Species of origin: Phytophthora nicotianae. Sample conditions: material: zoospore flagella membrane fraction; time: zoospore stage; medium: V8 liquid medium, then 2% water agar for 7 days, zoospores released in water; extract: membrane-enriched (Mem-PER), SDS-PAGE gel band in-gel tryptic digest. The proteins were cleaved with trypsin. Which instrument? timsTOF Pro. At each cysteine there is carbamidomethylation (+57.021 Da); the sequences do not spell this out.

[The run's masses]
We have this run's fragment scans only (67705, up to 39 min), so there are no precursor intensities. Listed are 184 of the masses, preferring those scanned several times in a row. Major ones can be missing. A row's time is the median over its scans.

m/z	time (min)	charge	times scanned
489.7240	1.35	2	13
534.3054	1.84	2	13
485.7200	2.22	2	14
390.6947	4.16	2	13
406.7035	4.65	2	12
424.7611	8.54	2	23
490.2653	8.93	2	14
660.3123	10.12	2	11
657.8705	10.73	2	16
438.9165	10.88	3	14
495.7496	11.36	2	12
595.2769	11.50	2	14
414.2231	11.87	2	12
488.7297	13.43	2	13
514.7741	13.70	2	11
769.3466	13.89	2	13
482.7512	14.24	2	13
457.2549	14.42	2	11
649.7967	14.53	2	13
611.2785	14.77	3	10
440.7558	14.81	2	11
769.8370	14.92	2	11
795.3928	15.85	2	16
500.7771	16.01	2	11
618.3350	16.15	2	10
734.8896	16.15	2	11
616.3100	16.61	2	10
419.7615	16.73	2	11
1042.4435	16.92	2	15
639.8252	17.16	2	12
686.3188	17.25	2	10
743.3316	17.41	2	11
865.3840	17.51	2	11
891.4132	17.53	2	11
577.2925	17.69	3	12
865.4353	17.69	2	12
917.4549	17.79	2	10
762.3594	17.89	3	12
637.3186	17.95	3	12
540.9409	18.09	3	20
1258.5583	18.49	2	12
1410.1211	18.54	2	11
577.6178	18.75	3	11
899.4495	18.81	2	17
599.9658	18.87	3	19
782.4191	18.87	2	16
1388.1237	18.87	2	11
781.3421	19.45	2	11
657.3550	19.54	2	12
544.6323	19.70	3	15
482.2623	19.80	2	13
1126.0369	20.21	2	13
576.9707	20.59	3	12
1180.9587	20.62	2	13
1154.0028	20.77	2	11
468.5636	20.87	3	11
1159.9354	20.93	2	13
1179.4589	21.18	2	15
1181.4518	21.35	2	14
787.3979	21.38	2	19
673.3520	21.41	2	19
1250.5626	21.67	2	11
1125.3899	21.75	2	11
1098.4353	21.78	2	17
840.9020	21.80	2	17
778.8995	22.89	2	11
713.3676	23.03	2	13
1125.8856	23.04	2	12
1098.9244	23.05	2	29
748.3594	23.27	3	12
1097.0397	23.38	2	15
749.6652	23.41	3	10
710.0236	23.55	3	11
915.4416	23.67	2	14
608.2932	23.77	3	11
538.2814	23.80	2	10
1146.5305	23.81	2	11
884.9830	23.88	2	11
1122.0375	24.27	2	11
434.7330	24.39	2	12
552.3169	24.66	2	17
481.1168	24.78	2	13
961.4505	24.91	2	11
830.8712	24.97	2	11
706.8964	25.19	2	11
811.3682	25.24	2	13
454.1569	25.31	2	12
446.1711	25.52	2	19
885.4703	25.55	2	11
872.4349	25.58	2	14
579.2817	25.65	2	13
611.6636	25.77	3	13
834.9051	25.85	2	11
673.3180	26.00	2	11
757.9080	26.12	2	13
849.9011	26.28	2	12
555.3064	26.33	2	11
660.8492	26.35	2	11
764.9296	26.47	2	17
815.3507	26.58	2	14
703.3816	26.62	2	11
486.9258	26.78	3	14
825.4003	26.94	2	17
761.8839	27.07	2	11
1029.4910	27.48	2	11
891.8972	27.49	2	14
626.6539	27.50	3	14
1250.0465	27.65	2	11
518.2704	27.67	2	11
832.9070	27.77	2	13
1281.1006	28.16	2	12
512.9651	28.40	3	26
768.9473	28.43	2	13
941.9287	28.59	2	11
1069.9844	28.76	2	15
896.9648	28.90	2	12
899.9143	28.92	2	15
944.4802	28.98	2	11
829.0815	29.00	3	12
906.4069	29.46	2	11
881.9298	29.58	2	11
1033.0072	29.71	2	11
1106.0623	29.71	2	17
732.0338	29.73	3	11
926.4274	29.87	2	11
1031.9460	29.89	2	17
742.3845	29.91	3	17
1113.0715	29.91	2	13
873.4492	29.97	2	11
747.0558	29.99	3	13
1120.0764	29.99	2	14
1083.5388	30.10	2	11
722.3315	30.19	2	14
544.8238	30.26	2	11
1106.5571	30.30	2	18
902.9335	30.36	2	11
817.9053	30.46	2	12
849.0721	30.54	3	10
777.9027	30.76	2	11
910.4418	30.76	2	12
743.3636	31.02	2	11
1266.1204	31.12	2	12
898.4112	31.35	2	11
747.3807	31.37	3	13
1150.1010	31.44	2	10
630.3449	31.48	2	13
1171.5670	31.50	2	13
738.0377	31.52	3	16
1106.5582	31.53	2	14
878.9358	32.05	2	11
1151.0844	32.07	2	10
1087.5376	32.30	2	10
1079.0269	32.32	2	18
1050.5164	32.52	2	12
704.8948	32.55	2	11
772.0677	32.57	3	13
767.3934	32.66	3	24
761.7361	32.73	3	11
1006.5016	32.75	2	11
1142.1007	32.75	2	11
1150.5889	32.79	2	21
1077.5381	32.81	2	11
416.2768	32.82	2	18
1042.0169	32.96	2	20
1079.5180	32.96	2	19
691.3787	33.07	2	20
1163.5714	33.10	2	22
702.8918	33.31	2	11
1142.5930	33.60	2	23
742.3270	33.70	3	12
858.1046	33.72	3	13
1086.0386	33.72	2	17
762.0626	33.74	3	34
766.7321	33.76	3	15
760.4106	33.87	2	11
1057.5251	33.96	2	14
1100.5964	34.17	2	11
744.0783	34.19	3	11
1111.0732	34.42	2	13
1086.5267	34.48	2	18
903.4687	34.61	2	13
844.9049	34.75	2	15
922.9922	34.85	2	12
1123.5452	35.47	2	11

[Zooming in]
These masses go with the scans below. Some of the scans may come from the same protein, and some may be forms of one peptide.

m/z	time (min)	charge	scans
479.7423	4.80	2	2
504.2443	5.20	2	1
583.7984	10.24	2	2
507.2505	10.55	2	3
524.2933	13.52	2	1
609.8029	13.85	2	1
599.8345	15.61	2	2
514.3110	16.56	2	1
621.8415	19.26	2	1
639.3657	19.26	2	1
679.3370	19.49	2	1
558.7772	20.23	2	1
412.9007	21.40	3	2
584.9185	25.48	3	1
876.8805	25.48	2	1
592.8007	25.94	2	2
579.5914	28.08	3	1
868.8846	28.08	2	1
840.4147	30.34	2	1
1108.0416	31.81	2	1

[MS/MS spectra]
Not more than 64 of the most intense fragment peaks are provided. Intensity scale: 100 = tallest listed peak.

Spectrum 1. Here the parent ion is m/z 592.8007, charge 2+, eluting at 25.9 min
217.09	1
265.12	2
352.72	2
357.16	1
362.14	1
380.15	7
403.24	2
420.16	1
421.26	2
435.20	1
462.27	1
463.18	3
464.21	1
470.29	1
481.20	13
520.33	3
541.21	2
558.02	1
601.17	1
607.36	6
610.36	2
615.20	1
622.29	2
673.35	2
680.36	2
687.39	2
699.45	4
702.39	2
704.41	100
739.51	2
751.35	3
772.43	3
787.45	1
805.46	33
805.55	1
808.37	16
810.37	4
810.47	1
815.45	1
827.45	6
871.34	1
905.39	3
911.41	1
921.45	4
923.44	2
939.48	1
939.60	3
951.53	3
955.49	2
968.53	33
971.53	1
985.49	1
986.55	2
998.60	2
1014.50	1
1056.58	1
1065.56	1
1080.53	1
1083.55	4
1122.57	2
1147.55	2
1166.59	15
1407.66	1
Rank 1: TDYTPSVFVR
Confidence in the match: 99%
From: Cilia- and flagella-associated protein 61 N-terminal domain-containing protein (L914_00193, W2PAA7)
Annotated peaks:
- 421.26: y3
- 520.33: y4
- 607.36: y5
- 704.41: y6
- 805.46: y7
- 403.24: y7^2+
- 968.53: y8
- 1083.55: y9
- 217.09: b2
- 380.15: b3
- 481.20: b4
- 911.41: b8
- 687.39: y6-NH3
- 787.45: y7-H2O
- 1065.56: y9-H2O
- 362.14: b3-H2O
- 463.18: b4-H2O
- 265.12: int YT

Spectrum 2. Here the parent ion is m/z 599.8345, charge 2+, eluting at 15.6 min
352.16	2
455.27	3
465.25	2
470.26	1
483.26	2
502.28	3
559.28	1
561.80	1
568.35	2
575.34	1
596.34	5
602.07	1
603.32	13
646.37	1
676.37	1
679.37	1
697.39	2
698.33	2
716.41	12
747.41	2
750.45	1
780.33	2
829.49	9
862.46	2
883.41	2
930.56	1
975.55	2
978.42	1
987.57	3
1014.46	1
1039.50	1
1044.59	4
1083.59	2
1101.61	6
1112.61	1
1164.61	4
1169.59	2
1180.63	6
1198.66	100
Rank 1: PGGGTLLTGAGAAR
Confidence in the match: 99%
From: Creatine kinase (L914_07315, W2LBS9)
Annotated peaks:
- 502.28: y6
- 603.32: y7
- 716.41: y8
- 829.49: y9
- 987.57: y11
- 1044.59: y12
- 1101.61: y13
- 483.26: b6
- 596.34: b7
- 697.39: b8
- 1083.59: y13-H2O
- 352.16: b5-H2O
- 465.25: b6-H2O
- 455.27: a6
- 568.35: a7
- 1198.66: precursor

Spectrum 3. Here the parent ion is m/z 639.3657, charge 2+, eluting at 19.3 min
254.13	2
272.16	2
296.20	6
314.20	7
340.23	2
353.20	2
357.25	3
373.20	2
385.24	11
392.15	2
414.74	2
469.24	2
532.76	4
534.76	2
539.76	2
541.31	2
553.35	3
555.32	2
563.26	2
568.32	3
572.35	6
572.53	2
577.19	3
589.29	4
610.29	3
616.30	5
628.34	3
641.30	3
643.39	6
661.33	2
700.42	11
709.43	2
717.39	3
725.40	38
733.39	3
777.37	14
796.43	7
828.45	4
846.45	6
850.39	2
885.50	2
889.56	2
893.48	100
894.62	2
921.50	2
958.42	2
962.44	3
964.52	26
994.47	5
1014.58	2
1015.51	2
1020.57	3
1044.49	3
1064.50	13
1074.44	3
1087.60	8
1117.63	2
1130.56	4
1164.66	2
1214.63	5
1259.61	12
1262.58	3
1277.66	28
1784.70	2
Rank 1: ISIAPAPSPAPTR
Confidence in the match: 99%
From: Cilia- and flagella-associated protein 61 N-terminal domain-containing protein (L914_00193, W2PAA7)
Annotated peaks:
- 541.31: y5
- 628.34: y6
- 725.40: y7
- 796.43: y8
- 893.48: y9
- 964.52: y10
- 385.24: b4
- 296.20: b3-H2O
- 357.25: a4
- 272.16: int SIA

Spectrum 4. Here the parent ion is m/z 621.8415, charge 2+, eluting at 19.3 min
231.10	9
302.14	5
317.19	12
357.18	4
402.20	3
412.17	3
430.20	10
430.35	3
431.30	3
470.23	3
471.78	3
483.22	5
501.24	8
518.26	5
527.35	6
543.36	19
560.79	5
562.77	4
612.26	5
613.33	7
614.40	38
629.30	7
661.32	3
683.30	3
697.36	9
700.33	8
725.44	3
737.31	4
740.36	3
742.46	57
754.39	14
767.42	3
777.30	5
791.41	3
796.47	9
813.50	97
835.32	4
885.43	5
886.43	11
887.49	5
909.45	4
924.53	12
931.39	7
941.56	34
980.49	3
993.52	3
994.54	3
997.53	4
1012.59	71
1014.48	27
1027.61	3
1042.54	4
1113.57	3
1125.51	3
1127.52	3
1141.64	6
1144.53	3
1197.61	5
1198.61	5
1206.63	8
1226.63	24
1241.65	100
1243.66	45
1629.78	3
Rank 1: TEAQAQALLAAR
Confidence in the match: 99%
From: Cilia- and flagella-associated protein 61 N-terminal domain-containing protein (L914_00193, W2PAA7)
Annotated peaks:
- 317.19: y3
- 543.36: y5
- 614.40: y6
- 742.46: y7
- 813.50: y8
- 941.56: y9
- 1012.59: y10
- 1141.64: y11
- 501.24: b5
- 629.30: b6
- 700.33: b7
- 997.53: b10
- 725.44: y7-NH3
- 796.47: y8-NH3
- 924.53: y9-NH3
- 483.22: b5-H2O
- 612.26: b6-NH3
- 683.30: b7-NH3
- 613.33: precursor-NH3^2+

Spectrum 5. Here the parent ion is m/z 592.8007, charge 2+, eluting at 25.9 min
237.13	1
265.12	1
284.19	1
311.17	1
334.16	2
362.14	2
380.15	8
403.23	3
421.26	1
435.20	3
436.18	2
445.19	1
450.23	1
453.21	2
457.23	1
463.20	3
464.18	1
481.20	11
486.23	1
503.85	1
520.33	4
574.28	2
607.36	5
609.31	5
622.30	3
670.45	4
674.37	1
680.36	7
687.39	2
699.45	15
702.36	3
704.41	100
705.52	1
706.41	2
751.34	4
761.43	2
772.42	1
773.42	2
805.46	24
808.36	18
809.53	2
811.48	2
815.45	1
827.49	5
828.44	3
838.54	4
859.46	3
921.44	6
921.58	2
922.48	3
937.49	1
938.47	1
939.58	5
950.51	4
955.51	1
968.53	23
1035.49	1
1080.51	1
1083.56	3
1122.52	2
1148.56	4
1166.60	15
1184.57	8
Same precursor as scan 1 and at about the same time. Shared peaks include scan 1's y3, y4, y5, y6, y7, y7^2+, y8 and y9.
Rank 1: TDYTPSVFVR
Confidence in the match: 99%
From: Cilia- and flagella-associated protein 61 N-terminal domain-containing protein (L914_00193, W2PAA7)
Annotated peaks:
- 421.26: y3
- 520.33: y4
- 607.36: y5
- 704.41: y6
- 805.46: y7
- 403.23: y7^2+
- 968.53: y8
- 1083.56: y9
- 380.15: b3
- 481.20: b4
- 687.39: y6-NH3
- 950.51: y8-H2O
- 362.14: b3-H2O

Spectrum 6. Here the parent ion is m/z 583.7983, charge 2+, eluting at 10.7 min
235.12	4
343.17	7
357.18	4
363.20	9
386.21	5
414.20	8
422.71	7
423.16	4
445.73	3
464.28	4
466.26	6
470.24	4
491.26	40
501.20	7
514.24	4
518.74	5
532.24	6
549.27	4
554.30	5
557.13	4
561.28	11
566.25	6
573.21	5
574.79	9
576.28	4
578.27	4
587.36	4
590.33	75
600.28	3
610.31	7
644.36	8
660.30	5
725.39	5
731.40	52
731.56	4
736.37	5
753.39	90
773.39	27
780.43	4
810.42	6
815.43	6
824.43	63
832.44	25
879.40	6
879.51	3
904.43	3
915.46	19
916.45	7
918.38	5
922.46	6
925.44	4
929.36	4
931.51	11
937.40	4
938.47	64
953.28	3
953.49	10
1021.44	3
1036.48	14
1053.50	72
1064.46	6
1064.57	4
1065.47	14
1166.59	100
Rank 1: IDNAYVQSTR
Confidence in the match: 99%
From: Creatine kinase (L914_07315, W2LBS9)
Annotated peaks:
- 363.20: y3
- 491.26: y4
- 590.33: y5
- 753.39: y6
- 824.43: y7
- 938.47: y8
- 1053.50: y9
- 343.17: b3
- 414.20: b4
- 736.37: y6-NH3
- 1036.48: y9-NH3
- 518.74: y9-NH3^2+
- 574.79: precursor-H2O^2+
- 1166.59: precursor

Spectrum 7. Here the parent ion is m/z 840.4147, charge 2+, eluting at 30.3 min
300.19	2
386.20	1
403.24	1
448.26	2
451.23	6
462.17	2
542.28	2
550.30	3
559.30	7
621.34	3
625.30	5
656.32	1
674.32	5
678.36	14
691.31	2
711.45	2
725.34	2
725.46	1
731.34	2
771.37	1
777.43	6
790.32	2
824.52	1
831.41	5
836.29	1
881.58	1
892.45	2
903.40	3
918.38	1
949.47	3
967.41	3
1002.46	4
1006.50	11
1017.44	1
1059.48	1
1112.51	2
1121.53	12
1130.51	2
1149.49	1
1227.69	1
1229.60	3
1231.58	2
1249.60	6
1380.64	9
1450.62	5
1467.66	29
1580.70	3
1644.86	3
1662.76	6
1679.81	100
Rank 1: VISMQDGGDVGAVFER
Confidence in the match: 99%
From: Creatine kinase (L914_07315, W2LBS9)
Annotated peaks:
- 451.23: y3
- 550.30: y4
- 621.34: y5
- 678.36: y6
- 777.43: y7
- 892.45: y8
- 949.47: y9
- 1006.50: y10
- 1121.53: y11
- 1249.60: y12
- 625.30: y12^2+
- 1380.64: y13
- 1467.66: y14
- 300.19: b3
- 559.30: b5
- 674.32: b6
- 731.34: b7
- 903.40: b9
- 1002.46: b10
- 1059.48: b11
- 1130.51: b12
- 1229.60: b13
- 1231.58: y12-H2O
- 1450.62: y14-NH3
- 725.34: y14-H2O^2+
- 542.28: b5-NH3
- 656.32: b6-H2O
- 1112.51: b12-H2O
- 831.41: precursor-H2O^2+
- 1679.81: precursor
- 462.17: int SMQD

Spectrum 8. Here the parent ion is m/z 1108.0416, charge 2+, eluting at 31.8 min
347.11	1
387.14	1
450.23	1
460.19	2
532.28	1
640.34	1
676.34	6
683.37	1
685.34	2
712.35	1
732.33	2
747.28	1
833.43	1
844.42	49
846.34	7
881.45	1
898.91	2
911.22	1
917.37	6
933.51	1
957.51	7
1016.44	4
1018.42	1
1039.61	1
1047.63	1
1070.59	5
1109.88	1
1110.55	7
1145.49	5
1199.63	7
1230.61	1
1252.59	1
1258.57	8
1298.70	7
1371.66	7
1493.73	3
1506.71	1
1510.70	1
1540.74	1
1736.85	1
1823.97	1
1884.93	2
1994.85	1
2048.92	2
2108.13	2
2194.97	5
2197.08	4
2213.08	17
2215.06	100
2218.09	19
Rank 1: ACVEADEAAVELLPAPESSTR
Confidence in the match: 99%
From: Cilia- and flagella-associated protein 61 N-terminal domain-containing protein (L914_00193, W2PAA7)
Annotated peaks:
- 450.23: y4
- 676.34: y6
- 844.42: y8
- 957.51: y9
- 1070.59: y10
- 1199.63: y11
- 1298.70: y12
- 1884.93: y18
- 460.19: b4
- 846.34: b8
- 917.37: b9
- 1016.44: b10
- 1145.49: b11
- 1258.57: b12
- 1371.66: b13
- 2215.06: precursor

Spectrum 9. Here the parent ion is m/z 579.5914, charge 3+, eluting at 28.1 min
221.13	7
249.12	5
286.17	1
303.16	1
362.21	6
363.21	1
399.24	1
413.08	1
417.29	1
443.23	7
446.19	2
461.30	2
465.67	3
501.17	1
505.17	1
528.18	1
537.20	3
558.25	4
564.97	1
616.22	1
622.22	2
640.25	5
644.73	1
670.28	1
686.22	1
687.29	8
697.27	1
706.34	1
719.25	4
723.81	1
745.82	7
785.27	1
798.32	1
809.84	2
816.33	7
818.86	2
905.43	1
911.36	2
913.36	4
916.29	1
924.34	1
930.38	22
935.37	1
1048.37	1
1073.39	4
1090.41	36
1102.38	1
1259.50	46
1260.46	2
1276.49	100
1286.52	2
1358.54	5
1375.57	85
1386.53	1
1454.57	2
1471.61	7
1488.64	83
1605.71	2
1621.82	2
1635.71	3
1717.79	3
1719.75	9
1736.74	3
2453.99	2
Rank 1: TFLVWCNEEDHMR
Confidence in the match: 99%
From: Creatine kinase (L914_07315, W2LBS9)
Annotated peaks:
- 443.23: y3
- 558.25: y4
- 687.29: y5
- 816.33: y6
- 930.38: y7
- 1090.41: y8
- 1276.49: y9
- 1375.57: y10
- 1488.64: y11
- 1635.71: y12
- 249.12: b2
- 362.21: b3
- 670.28: y5-NH3
- 798.32: y6-H2O
- 913.36: y7-NH3
- 1073.39: y8-NH3
- 537.20: y8-NH3^2+
- 1358.54: y10-NH3
- 1471.61: y11-NH3
- 809.84: y12-NH3^2+
- 221.13: a2
- 399.24: int LVW
- 446.19: int VWC

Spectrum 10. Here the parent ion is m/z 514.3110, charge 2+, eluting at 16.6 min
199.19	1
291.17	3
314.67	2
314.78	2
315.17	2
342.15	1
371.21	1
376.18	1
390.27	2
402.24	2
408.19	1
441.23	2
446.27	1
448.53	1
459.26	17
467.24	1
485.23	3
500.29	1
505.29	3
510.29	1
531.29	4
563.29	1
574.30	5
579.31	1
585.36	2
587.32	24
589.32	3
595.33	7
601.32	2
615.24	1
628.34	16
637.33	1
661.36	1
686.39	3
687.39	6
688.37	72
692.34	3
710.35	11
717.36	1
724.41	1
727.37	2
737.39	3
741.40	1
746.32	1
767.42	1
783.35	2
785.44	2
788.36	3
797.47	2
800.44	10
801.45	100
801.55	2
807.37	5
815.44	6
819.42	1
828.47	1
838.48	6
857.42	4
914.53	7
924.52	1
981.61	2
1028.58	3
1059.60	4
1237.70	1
Rank 1: LIITGAPASGK
Confidence in the match: 95%
From: Cilia- and flagella-associated protein 61 N-terminal domain-containing protein (L914_00193, W2PAA7)
Annotated peaks:
- 291.17: y3
- 459.26: y5
- 587.32: y7
- 688.37: y8
- 801.45: y9
- 914.53: y10

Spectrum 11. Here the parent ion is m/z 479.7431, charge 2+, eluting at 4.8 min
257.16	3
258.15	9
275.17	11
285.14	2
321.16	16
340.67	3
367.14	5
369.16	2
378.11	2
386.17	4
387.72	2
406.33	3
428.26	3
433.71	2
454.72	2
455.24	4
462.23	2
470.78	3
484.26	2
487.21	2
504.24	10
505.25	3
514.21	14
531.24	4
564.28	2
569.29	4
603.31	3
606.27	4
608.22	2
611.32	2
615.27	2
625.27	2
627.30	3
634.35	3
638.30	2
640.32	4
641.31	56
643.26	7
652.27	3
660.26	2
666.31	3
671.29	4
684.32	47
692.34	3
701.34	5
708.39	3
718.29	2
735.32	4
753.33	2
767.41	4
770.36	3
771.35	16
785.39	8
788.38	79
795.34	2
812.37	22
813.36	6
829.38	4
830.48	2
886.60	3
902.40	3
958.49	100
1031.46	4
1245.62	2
Rank 1: GIFHNDQK
Confidence in the match: 99%
From: Creatine kinase (L914_07315, W2LBS9)
Annotated peaks:
- 275.17: y2
- 504.24: y4
- 641.31: y5
- 321.16: y5^2+
- 788.38: y6
- 455.24: b4
- 569.29: b5
- 684.32: b6
- 812.37: b7
- 487.21: y4-NH3
- 770.36: y6-H2O
- 771.35: y6-NH3
- 386.17: y6-NH3^2+
- 666.31: b6-H2O
- 795.34: b7-NH3
- 285.14: int FH
- 367.14: int HND
- 514.21: int FHND

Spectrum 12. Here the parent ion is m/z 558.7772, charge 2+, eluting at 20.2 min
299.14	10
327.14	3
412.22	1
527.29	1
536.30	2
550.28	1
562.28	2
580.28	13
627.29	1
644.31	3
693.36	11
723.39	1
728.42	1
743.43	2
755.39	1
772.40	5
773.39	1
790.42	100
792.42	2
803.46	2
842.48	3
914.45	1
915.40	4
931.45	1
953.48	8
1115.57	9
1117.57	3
Rank 1: YYPLSNMTK
Confidence in the match: 99%
From: Creatine kinase (L914_07315, W2LBS9)
Annotated peaks:
- 580.28: y5
- 693.36: y6
- 790.42: y7
- 953.48: y8
- 327.14: b2
- 562.28: y5-H2O
- 772.40: y7-H2O
- 773.39: y7-NH3
- 299.14: a2
- 412.22: int PLSN
- 644.31: int PLSNMT

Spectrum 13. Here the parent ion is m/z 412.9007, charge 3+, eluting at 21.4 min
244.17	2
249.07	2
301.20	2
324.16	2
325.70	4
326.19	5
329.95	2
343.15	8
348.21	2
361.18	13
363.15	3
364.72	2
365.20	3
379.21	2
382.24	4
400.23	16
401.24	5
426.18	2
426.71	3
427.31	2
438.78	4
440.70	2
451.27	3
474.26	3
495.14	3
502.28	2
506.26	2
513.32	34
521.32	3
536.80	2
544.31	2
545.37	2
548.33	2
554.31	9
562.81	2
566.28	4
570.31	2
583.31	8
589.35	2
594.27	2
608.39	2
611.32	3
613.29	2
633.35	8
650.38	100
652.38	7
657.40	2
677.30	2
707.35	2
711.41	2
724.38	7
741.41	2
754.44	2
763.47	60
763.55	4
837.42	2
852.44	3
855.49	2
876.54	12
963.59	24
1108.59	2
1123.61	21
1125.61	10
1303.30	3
Rank 1: ICSLLHLQPR
Confidence in the match: 99%
From: Creatine kinase (L914_07315, W2LBS9)
Annotated peaks:
- 400.23: y3
- 513.32: y4
- 650.38: y5
- 325.70: y5^2+
- 763.47: y6
- 382.24: y6^2+
- 876.54: y7
- 438.78: y7^2+
- 963.59: y8
- 1123.61: y9
- 724.38: b6
- 633.35: y5-NH3
- 343.15: b3-H2O
- 474.26: b8-H2O^2+
- 379.21: int HLQ
- 451.27: int SLLH

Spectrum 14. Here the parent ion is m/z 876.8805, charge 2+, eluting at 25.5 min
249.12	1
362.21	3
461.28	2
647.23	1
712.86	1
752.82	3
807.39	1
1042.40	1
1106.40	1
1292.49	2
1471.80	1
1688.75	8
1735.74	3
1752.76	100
Against scan 9, this peptide measures about 15.99 Da heavier. The peaks in common include that scan's b2 and b3. Shifted by that mass: scan 9's y8 to 1106.40, y9 to 1292.49.
Rank 1: TFLVWCNEEDHM[+15.9949]R
Confidence in the match: 90%
From: Creatine kinase (L914_07315, W2LBS9)
Annotated peaks:
- 1106.40: y8
- 1292.49: y9
- 752.82: y11^2+
- 249.12: b2
- 362.21: b3
- 461.28: b4
- 807.39: b6
- 1042.40: y8-CH4SO
- 1752.76: precursor

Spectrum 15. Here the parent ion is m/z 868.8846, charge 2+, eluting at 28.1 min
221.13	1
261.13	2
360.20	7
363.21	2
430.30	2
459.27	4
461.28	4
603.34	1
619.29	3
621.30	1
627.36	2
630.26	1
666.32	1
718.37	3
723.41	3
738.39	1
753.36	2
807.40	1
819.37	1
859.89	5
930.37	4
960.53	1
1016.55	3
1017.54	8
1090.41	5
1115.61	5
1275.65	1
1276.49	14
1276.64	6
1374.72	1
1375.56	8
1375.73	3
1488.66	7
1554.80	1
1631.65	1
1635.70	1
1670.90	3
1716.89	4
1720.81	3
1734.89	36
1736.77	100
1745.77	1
Same neutral mass as scan 9, at another charge and at about the same time. The peaks in common include that scan's y7, y8, y9, y10, y11 and y12.
Rank 1: TFLVWCNEEDHMR
Confidence in the match: 99%
From: Creatine kinase (L914_07315, W2LBS9)
Annotated peaks:
- 930.37: y7
- 1090.41: y8
- 1276.49: y9
- 1375.56: y10
- 1488.66: y11
- 1635.70: y12
- 461.28: b4
- 807.40: b6
- 221.13: a2
- 859.89: precursor-H2O^2+
- 1736.77: precursor
Another precursor seems to contribute: M[+15.9949]LVVCVGENSQAGIIK [z=2] - b2 261.13, b3 360.20, y4 430.30, b4 459.27, b5 619.29, b6 718.37, y10 1016.55, y11 1115.61, y12 1275.65, y13 1374.72

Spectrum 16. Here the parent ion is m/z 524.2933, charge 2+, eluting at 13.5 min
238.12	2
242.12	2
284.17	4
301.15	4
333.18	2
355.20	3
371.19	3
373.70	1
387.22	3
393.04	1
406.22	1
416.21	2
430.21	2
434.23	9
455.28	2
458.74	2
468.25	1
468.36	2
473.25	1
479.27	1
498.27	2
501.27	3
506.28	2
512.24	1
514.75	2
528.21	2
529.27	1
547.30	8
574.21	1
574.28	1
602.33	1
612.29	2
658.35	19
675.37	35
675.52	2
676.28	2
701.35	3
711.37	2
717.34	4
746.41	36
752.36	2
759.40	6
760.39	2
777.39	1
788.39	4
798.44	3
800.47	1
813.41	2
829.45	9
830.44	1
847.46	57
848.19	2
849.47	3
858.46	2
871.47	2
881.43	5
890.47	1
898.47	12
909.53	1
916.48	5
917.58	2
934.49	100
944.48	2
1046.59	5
Rank 1: ISTAQLTDAK
Confidence in the match: 99%
From: Creatine kinase (L914_07315, W2LBS9)
Annotated peaks:
- 434.23: y4
- 547.30: y5
- 675.37: y6
- 746.41: y7
- 373.70: y7^2+
- 847.46: y8
- 934.49: y9
- 501.27: b5
- 830.44: b8
- 658.35: y6-NH3
- 829.45: y8-H2O
- 916.48: y9-H2O
- 458.74: y9-H2O^2+
- 355.20: b4-H2O
- 813.41: b8-NH3
- 301.15: int TAQ

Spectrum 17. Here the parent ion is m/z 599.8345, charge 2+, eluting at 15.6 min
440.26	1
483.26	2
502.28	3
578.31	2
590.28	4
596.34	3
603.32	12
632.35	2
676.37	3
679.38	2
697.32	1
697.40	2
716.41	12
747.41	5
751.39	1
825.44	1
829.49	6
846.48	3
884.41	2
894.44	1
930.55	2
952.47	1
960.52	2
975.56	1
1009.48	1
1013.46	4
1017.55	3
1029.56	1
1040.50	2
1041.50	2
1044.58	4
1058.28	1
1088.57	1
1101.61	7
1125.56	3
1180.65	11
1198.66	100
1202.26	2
Same precursor as scan 2 and at about the same time. Recurring here: scan 2's b7, b8, y6, y7, y8, y9, y12 and y13.
Rank 1: PGGGTLLTGAGAAR
Confidence in the match: 99%
From: Creatine kinase (L914_07315, W2LBS9)
Annotated peaks:
- 502.28: y6
- 603.32: y7
- 716.41: y8
- 829.49: y9
- 930.55: y10
- 1044.58: y12
- 1101.61: y13
- 483.26: b6
- 596.34: b7
- 697.40: b8
- 825.44: b10
- 679.38: b8-H2O
- 1198.66: precursor

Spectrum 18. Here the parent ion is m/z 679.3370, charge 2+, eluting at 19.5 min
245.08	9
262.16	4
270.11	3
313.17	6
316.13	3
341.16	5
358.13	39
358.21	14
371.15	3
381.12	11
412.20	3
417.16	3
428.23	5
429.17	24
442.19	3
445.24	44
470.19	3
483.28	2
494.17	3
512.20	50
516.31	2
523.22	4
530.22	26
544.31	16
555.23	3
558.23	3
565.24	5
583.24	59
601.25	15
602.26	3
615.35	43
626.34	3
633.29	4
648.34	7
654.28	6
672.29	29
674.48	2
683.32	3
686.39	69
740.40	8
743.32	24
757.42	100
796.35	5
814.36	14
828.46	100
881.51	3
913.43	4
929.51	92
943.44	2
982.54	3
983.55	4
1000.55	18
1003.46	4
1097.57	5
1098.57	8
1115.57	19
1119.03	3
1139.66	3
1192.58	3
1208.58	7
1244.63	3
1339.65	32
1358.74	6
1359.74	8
Rank 1: [+42.0106]-AEDATAAAAVSPNK
Confidence in the match: 99%
From: Creatine kinase (L914_07315, W2LBS9)
Annotated peaks:
- 358.21: y3
- 445.24: y4
- 544.31: y5
- 615.35: y6
- 686.39: y7
- 757.42: y8
- 828.46: y9
- 929.51: y10
- 1000.55: y11
- 1115.57: y12
- 1244.63: y13
- 358.13: b3
- 429.17: b4
- 530.22: b5
- 601.25: b6
- 672.29: b7
- 743.32: b8
- 814.36: b9
- 913.43: b10
- 740.40: y8-NH3
- 982.54: y11-H2O
- 1097.57: y12-H2O
- 512.20: b5-H2O
- 583.24: b6-H2O
- 654.28: b7-H2O
- 796.35: b9-H2O
- 245.08: int ED

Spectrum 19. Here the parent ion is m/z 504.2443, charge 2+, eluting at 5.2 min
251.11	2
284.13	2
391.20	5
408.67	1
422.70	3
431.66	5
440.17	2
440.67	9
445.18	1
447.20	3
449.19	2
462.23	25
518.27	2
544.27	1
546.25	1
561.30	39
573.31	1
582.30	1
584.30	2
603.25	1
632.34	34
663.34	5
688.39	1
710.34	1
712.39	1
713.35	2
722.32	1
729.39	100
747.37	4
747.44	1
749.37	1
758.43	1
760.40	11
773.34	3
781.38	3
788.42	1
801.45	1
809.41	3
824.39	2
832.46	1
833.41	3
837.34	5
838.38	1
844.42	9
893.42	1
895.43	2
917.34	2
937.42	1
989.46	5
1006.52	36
Rank 1: YDPAVASER
Confidence in the match: 99%
From: Cilia- and flagella-associated protein 61 N-terminal domain-containing protein (L914_00193, W2PAA7)
Annotated peaks:
- 391.20: y3
- 462.23: y4
- 561.30: y5
- 632.34: y6
- 729.39: y7
- 844.42: y8
- 284.13: int DPA

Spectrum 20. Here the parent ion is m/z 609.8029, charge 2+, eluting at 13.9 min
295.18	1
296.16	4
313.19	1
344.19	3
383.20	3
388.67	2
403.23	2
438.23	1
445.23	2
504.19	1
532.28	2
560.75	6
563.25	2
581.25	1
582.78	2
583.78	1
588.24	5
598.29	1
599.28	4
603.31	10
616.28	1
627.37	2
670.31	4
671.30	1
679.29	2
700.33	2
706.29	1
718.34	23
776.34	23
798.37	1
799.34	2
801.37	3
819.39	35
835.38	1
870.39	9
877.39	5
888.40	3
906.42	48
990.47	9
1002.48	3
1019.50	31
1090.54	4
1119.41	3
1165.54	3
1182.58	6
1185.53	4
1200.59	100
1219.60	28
Rank 1: QALSTDAEIDR
Confidence in the match: 99%
From: Cilia- and flagella-associated protein 61 N-terminal domain-containing protein (L914_00193, W2PAA7)
Annotated peaks:
- 403.23: y3
- 603.31: y5
- 718.34: y6
- 819.39: y7
- 906.42: y8
- 1019.50: y9
- 1090.54: y10
- 700.33: y6-H2O
- 801.37: y7-H2O
- 1002.48: y9-NH3
- 295.18: b3-H2O
- 296.16: b3-NH3
- 383.20: b4-NH3
- 670.31: b7-NH3
- 798.37: b8-H2O
- 799.34: b8-NH3
Another precursor seems to contribute: TELTPNMGSDR [z=2] - b4 445.23, y6 679.29, y7 776.34, y8 877.39, y9 990.47

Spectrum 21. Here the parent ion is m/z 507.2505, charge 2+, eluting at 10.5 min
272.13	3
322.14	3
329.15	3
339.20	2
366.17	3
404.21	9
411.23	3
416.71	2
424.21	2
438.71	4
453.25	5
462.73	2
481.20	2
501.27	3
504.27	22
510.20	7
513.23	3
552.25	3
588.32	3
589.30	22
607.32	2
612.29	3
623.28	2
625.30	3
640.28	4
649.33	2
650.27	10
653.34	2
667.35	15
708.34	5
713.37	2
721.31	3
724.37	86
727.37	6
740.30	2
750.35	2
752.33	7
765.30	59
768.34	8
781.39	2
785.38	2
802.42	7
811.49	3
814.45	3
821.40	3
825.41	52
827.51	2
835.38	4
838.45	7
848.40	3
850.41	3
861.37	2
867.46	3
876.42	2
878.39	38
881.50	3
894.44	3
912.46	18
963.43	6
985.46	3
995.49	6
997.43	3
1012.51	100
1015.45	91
Rank 1: TSTGYTLDR
Confidence in the match: 95%
From: Creatine kinase (L914_07315, W2LBS9)
Annotated peaks:
- 504.27: y4
- 667.35: y5
- 724.37: y6
- 825.41: y7
- 912.46: y8
- 649.33: y5-H2O
- 404.21: y7-H2O^2+
- 894.44: y8-H2O
- 272.13: b3-H2O
- 329.15: b4-H2O

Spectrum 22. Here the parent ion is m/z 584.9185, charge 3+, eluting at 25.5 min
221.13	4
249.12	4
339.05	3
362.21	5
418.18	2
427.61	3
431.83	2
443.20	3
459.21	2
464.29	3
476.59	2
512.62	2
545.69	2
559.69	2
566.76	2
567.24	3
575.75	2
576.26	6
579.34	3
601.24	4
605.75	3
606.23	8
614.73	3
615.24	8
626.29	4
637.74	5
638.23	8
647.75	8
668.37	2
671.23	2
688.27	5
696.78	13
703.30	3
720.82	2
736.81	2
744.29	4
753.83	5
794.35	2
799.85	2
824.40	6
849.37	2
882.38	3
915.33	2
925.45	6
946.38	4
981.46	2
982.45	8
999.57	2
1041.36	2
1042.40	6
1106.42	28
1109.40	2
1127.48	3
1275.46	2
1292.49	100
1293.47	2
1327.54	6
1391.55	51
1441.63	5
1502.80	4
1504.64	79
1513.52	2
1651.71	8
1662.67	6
The same neutral mass as scan 14, in a different charge state and at about the same time. Shared peaks include that scan's b2, b3, y8 and y9.
Rank 1: TFLVWCNEEDHM[+15.9949]R
Confidence in the match: 99%
From: Creatine kinase (L914_07315, W2LBS9)
Annotated peaks:
- 459.21: y3
- 946.38: y7
- 1106.42: y8
- 1292.49: y9
- 1391.55: y10
- 1504.64: y11
- 1651.71: y12
- 249.12: b2
- 362.21: b3
- 882.38: y7-CH4SO
- 1042.40: y8-CH4SO
- 1275.46: y9-NH3
- 637.74: y9-H2O^2+
- 638.23: y9-NH3^2+
- 744.29: y11-NH3^2+

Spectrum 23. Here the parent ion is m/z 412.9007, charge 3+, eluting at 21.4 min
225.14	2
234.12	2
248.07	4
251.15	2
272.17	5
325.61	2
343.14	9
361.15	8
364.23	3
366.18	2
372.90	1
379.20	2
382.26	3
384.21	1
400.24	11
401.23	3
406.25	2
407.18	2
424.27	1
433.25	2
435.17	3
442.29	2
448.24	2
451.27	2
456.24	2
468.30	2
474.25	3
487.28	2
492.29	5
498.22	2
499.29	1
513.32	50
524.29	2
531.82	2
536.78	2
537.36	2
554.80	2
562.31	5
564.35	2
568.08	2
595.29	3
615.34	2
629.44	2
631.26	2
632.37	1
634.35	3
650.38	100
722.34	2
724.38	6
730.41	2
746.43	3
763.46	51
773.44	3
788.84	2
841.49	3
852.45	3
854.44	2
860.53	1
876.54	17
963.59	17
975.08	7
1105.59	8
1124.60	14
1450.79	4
The same precursor as scan 13 and at about the same time. The peaks in common include that scan's b6, y3, y4, y5, y6, y7 and y8.
Rank 1: ICSLLHLQPR
Confidence in the match: 99%
From: Creatine kinase (L914_07315, W2LBS9)
Annotated peaks:
- 272.17: y2
- 400.24: y3
- 513.32: y4
- 650.38: y5
- 763.46: y6
- 876.54: y7
- 963.59: y8
- 562.31: y9^2+
- 361.15: b3
- 724.38: b6
- 746.43: y6-NH3
- 1105.59: y9-H2O
- 343.14: b3-H2O
- 248.07: int CS
- 364.23: int LLH
- 451.27: int SLLH
- 492.29: int LHLQ

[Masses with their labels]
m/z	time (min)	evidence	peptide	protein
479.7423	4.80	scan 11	GIFHNDQK	Creatine kinase (W2LBS9)
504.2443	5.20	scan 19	YDPAVASER	Cilia- and flagella-associated protein 61 N-terminal domain-containing protein (W2PAA7)
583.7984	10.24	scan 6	IDNAYVQSTR	Creatine kinase (W2LBS9)
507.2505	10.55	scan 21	TSTGYTLDR	Creatine kinase (W2LBS9)
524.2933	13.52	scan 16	ISTAQLTDAK	Creatine kinase (W2LBS9)
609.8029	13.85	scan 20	QALSTDAEIDR	Cilia- and flagella-associated protein 61 N-terminal domain-containing protein (W2PAA7)
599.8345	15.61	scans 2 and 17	PGGGTLLTGAGAAR	Creatine kinase (W2LBS9)
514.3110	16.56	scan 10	LIITGAPASGK	Cilia- and flagella-associated protein 61 N-terminal domain-containing protein (W2PAA7)
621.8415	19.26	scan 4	TEAQAQALLAAR	Cilia- and flagella-associated protein 61 N-terminal domain-containing protein (W2PAA7)
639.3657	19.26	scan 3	ISIAPAPSPAPTR	Cilia- and flagella-associated protein 61 N-terminal domain-containing protein (W2PAA7)
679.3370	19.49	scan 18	[+42.0106]-AEDATAAAAVSPNK	Creatine kinase (W2LBS9)
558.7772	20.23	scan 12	YYPLSNMTK	Creatine kinase (W2LBS9)
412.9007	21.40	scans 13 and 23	ICSLLHLQPR	Creatine kinase (W2LBS9)
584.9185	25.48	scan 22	TFLVWCNEEDHM[+15.9949]R	Creatine kinase (W2LBS9)
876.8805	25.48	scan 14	TFLVWCNEEDHM[+15.9949]R	Creatine kinase (W2LBS9)
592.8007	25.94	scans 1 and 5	TDYTPSVFVR	Cilia- and flagella-associated protein 61 N-terminal domain-containing protein (W2PAA7)
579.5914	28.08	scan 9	TFLVWCNEEDHMR	Creatine kinase (W2LBS9)
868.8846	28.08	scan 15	TFLVWCNEEDHMR	Creatine kinase (W2LBS9)
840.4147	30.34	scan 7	VISMQDGGDVGAVFER	Creatine kinase (W2LBS9)
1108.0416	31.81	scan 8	ACVEADEAAVELLPAPESSTR	Cilia- and flagella-associated protein 61 N-terminal domain-containing protein (W2PAA7)

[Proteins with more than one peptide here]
- Scans 1, 3, 4, 5, 8, 10, 19 and 20: 7 peptides of Cilia- and flagella-associated protein 61 N-terminal domain-containing protein (L914_00193, W2PAA7). These scans cover residues 7-27, 113-121, 183-203, 309-321, 522-532 and 609-620 of its 925 residues.
- Scans 2, 6, 7, 9, 11, 12, 13, 14, 15, 16, 17, 18, 21, 22 and 23: 10 peptides of Creatine kinase (L914_07315, W2LBS9). These scans cover residues 35-48, 53-62, 94-102, 266-294, 354-363, 550-559, 602-610, 626-639 and 646-653 of its 818 residues.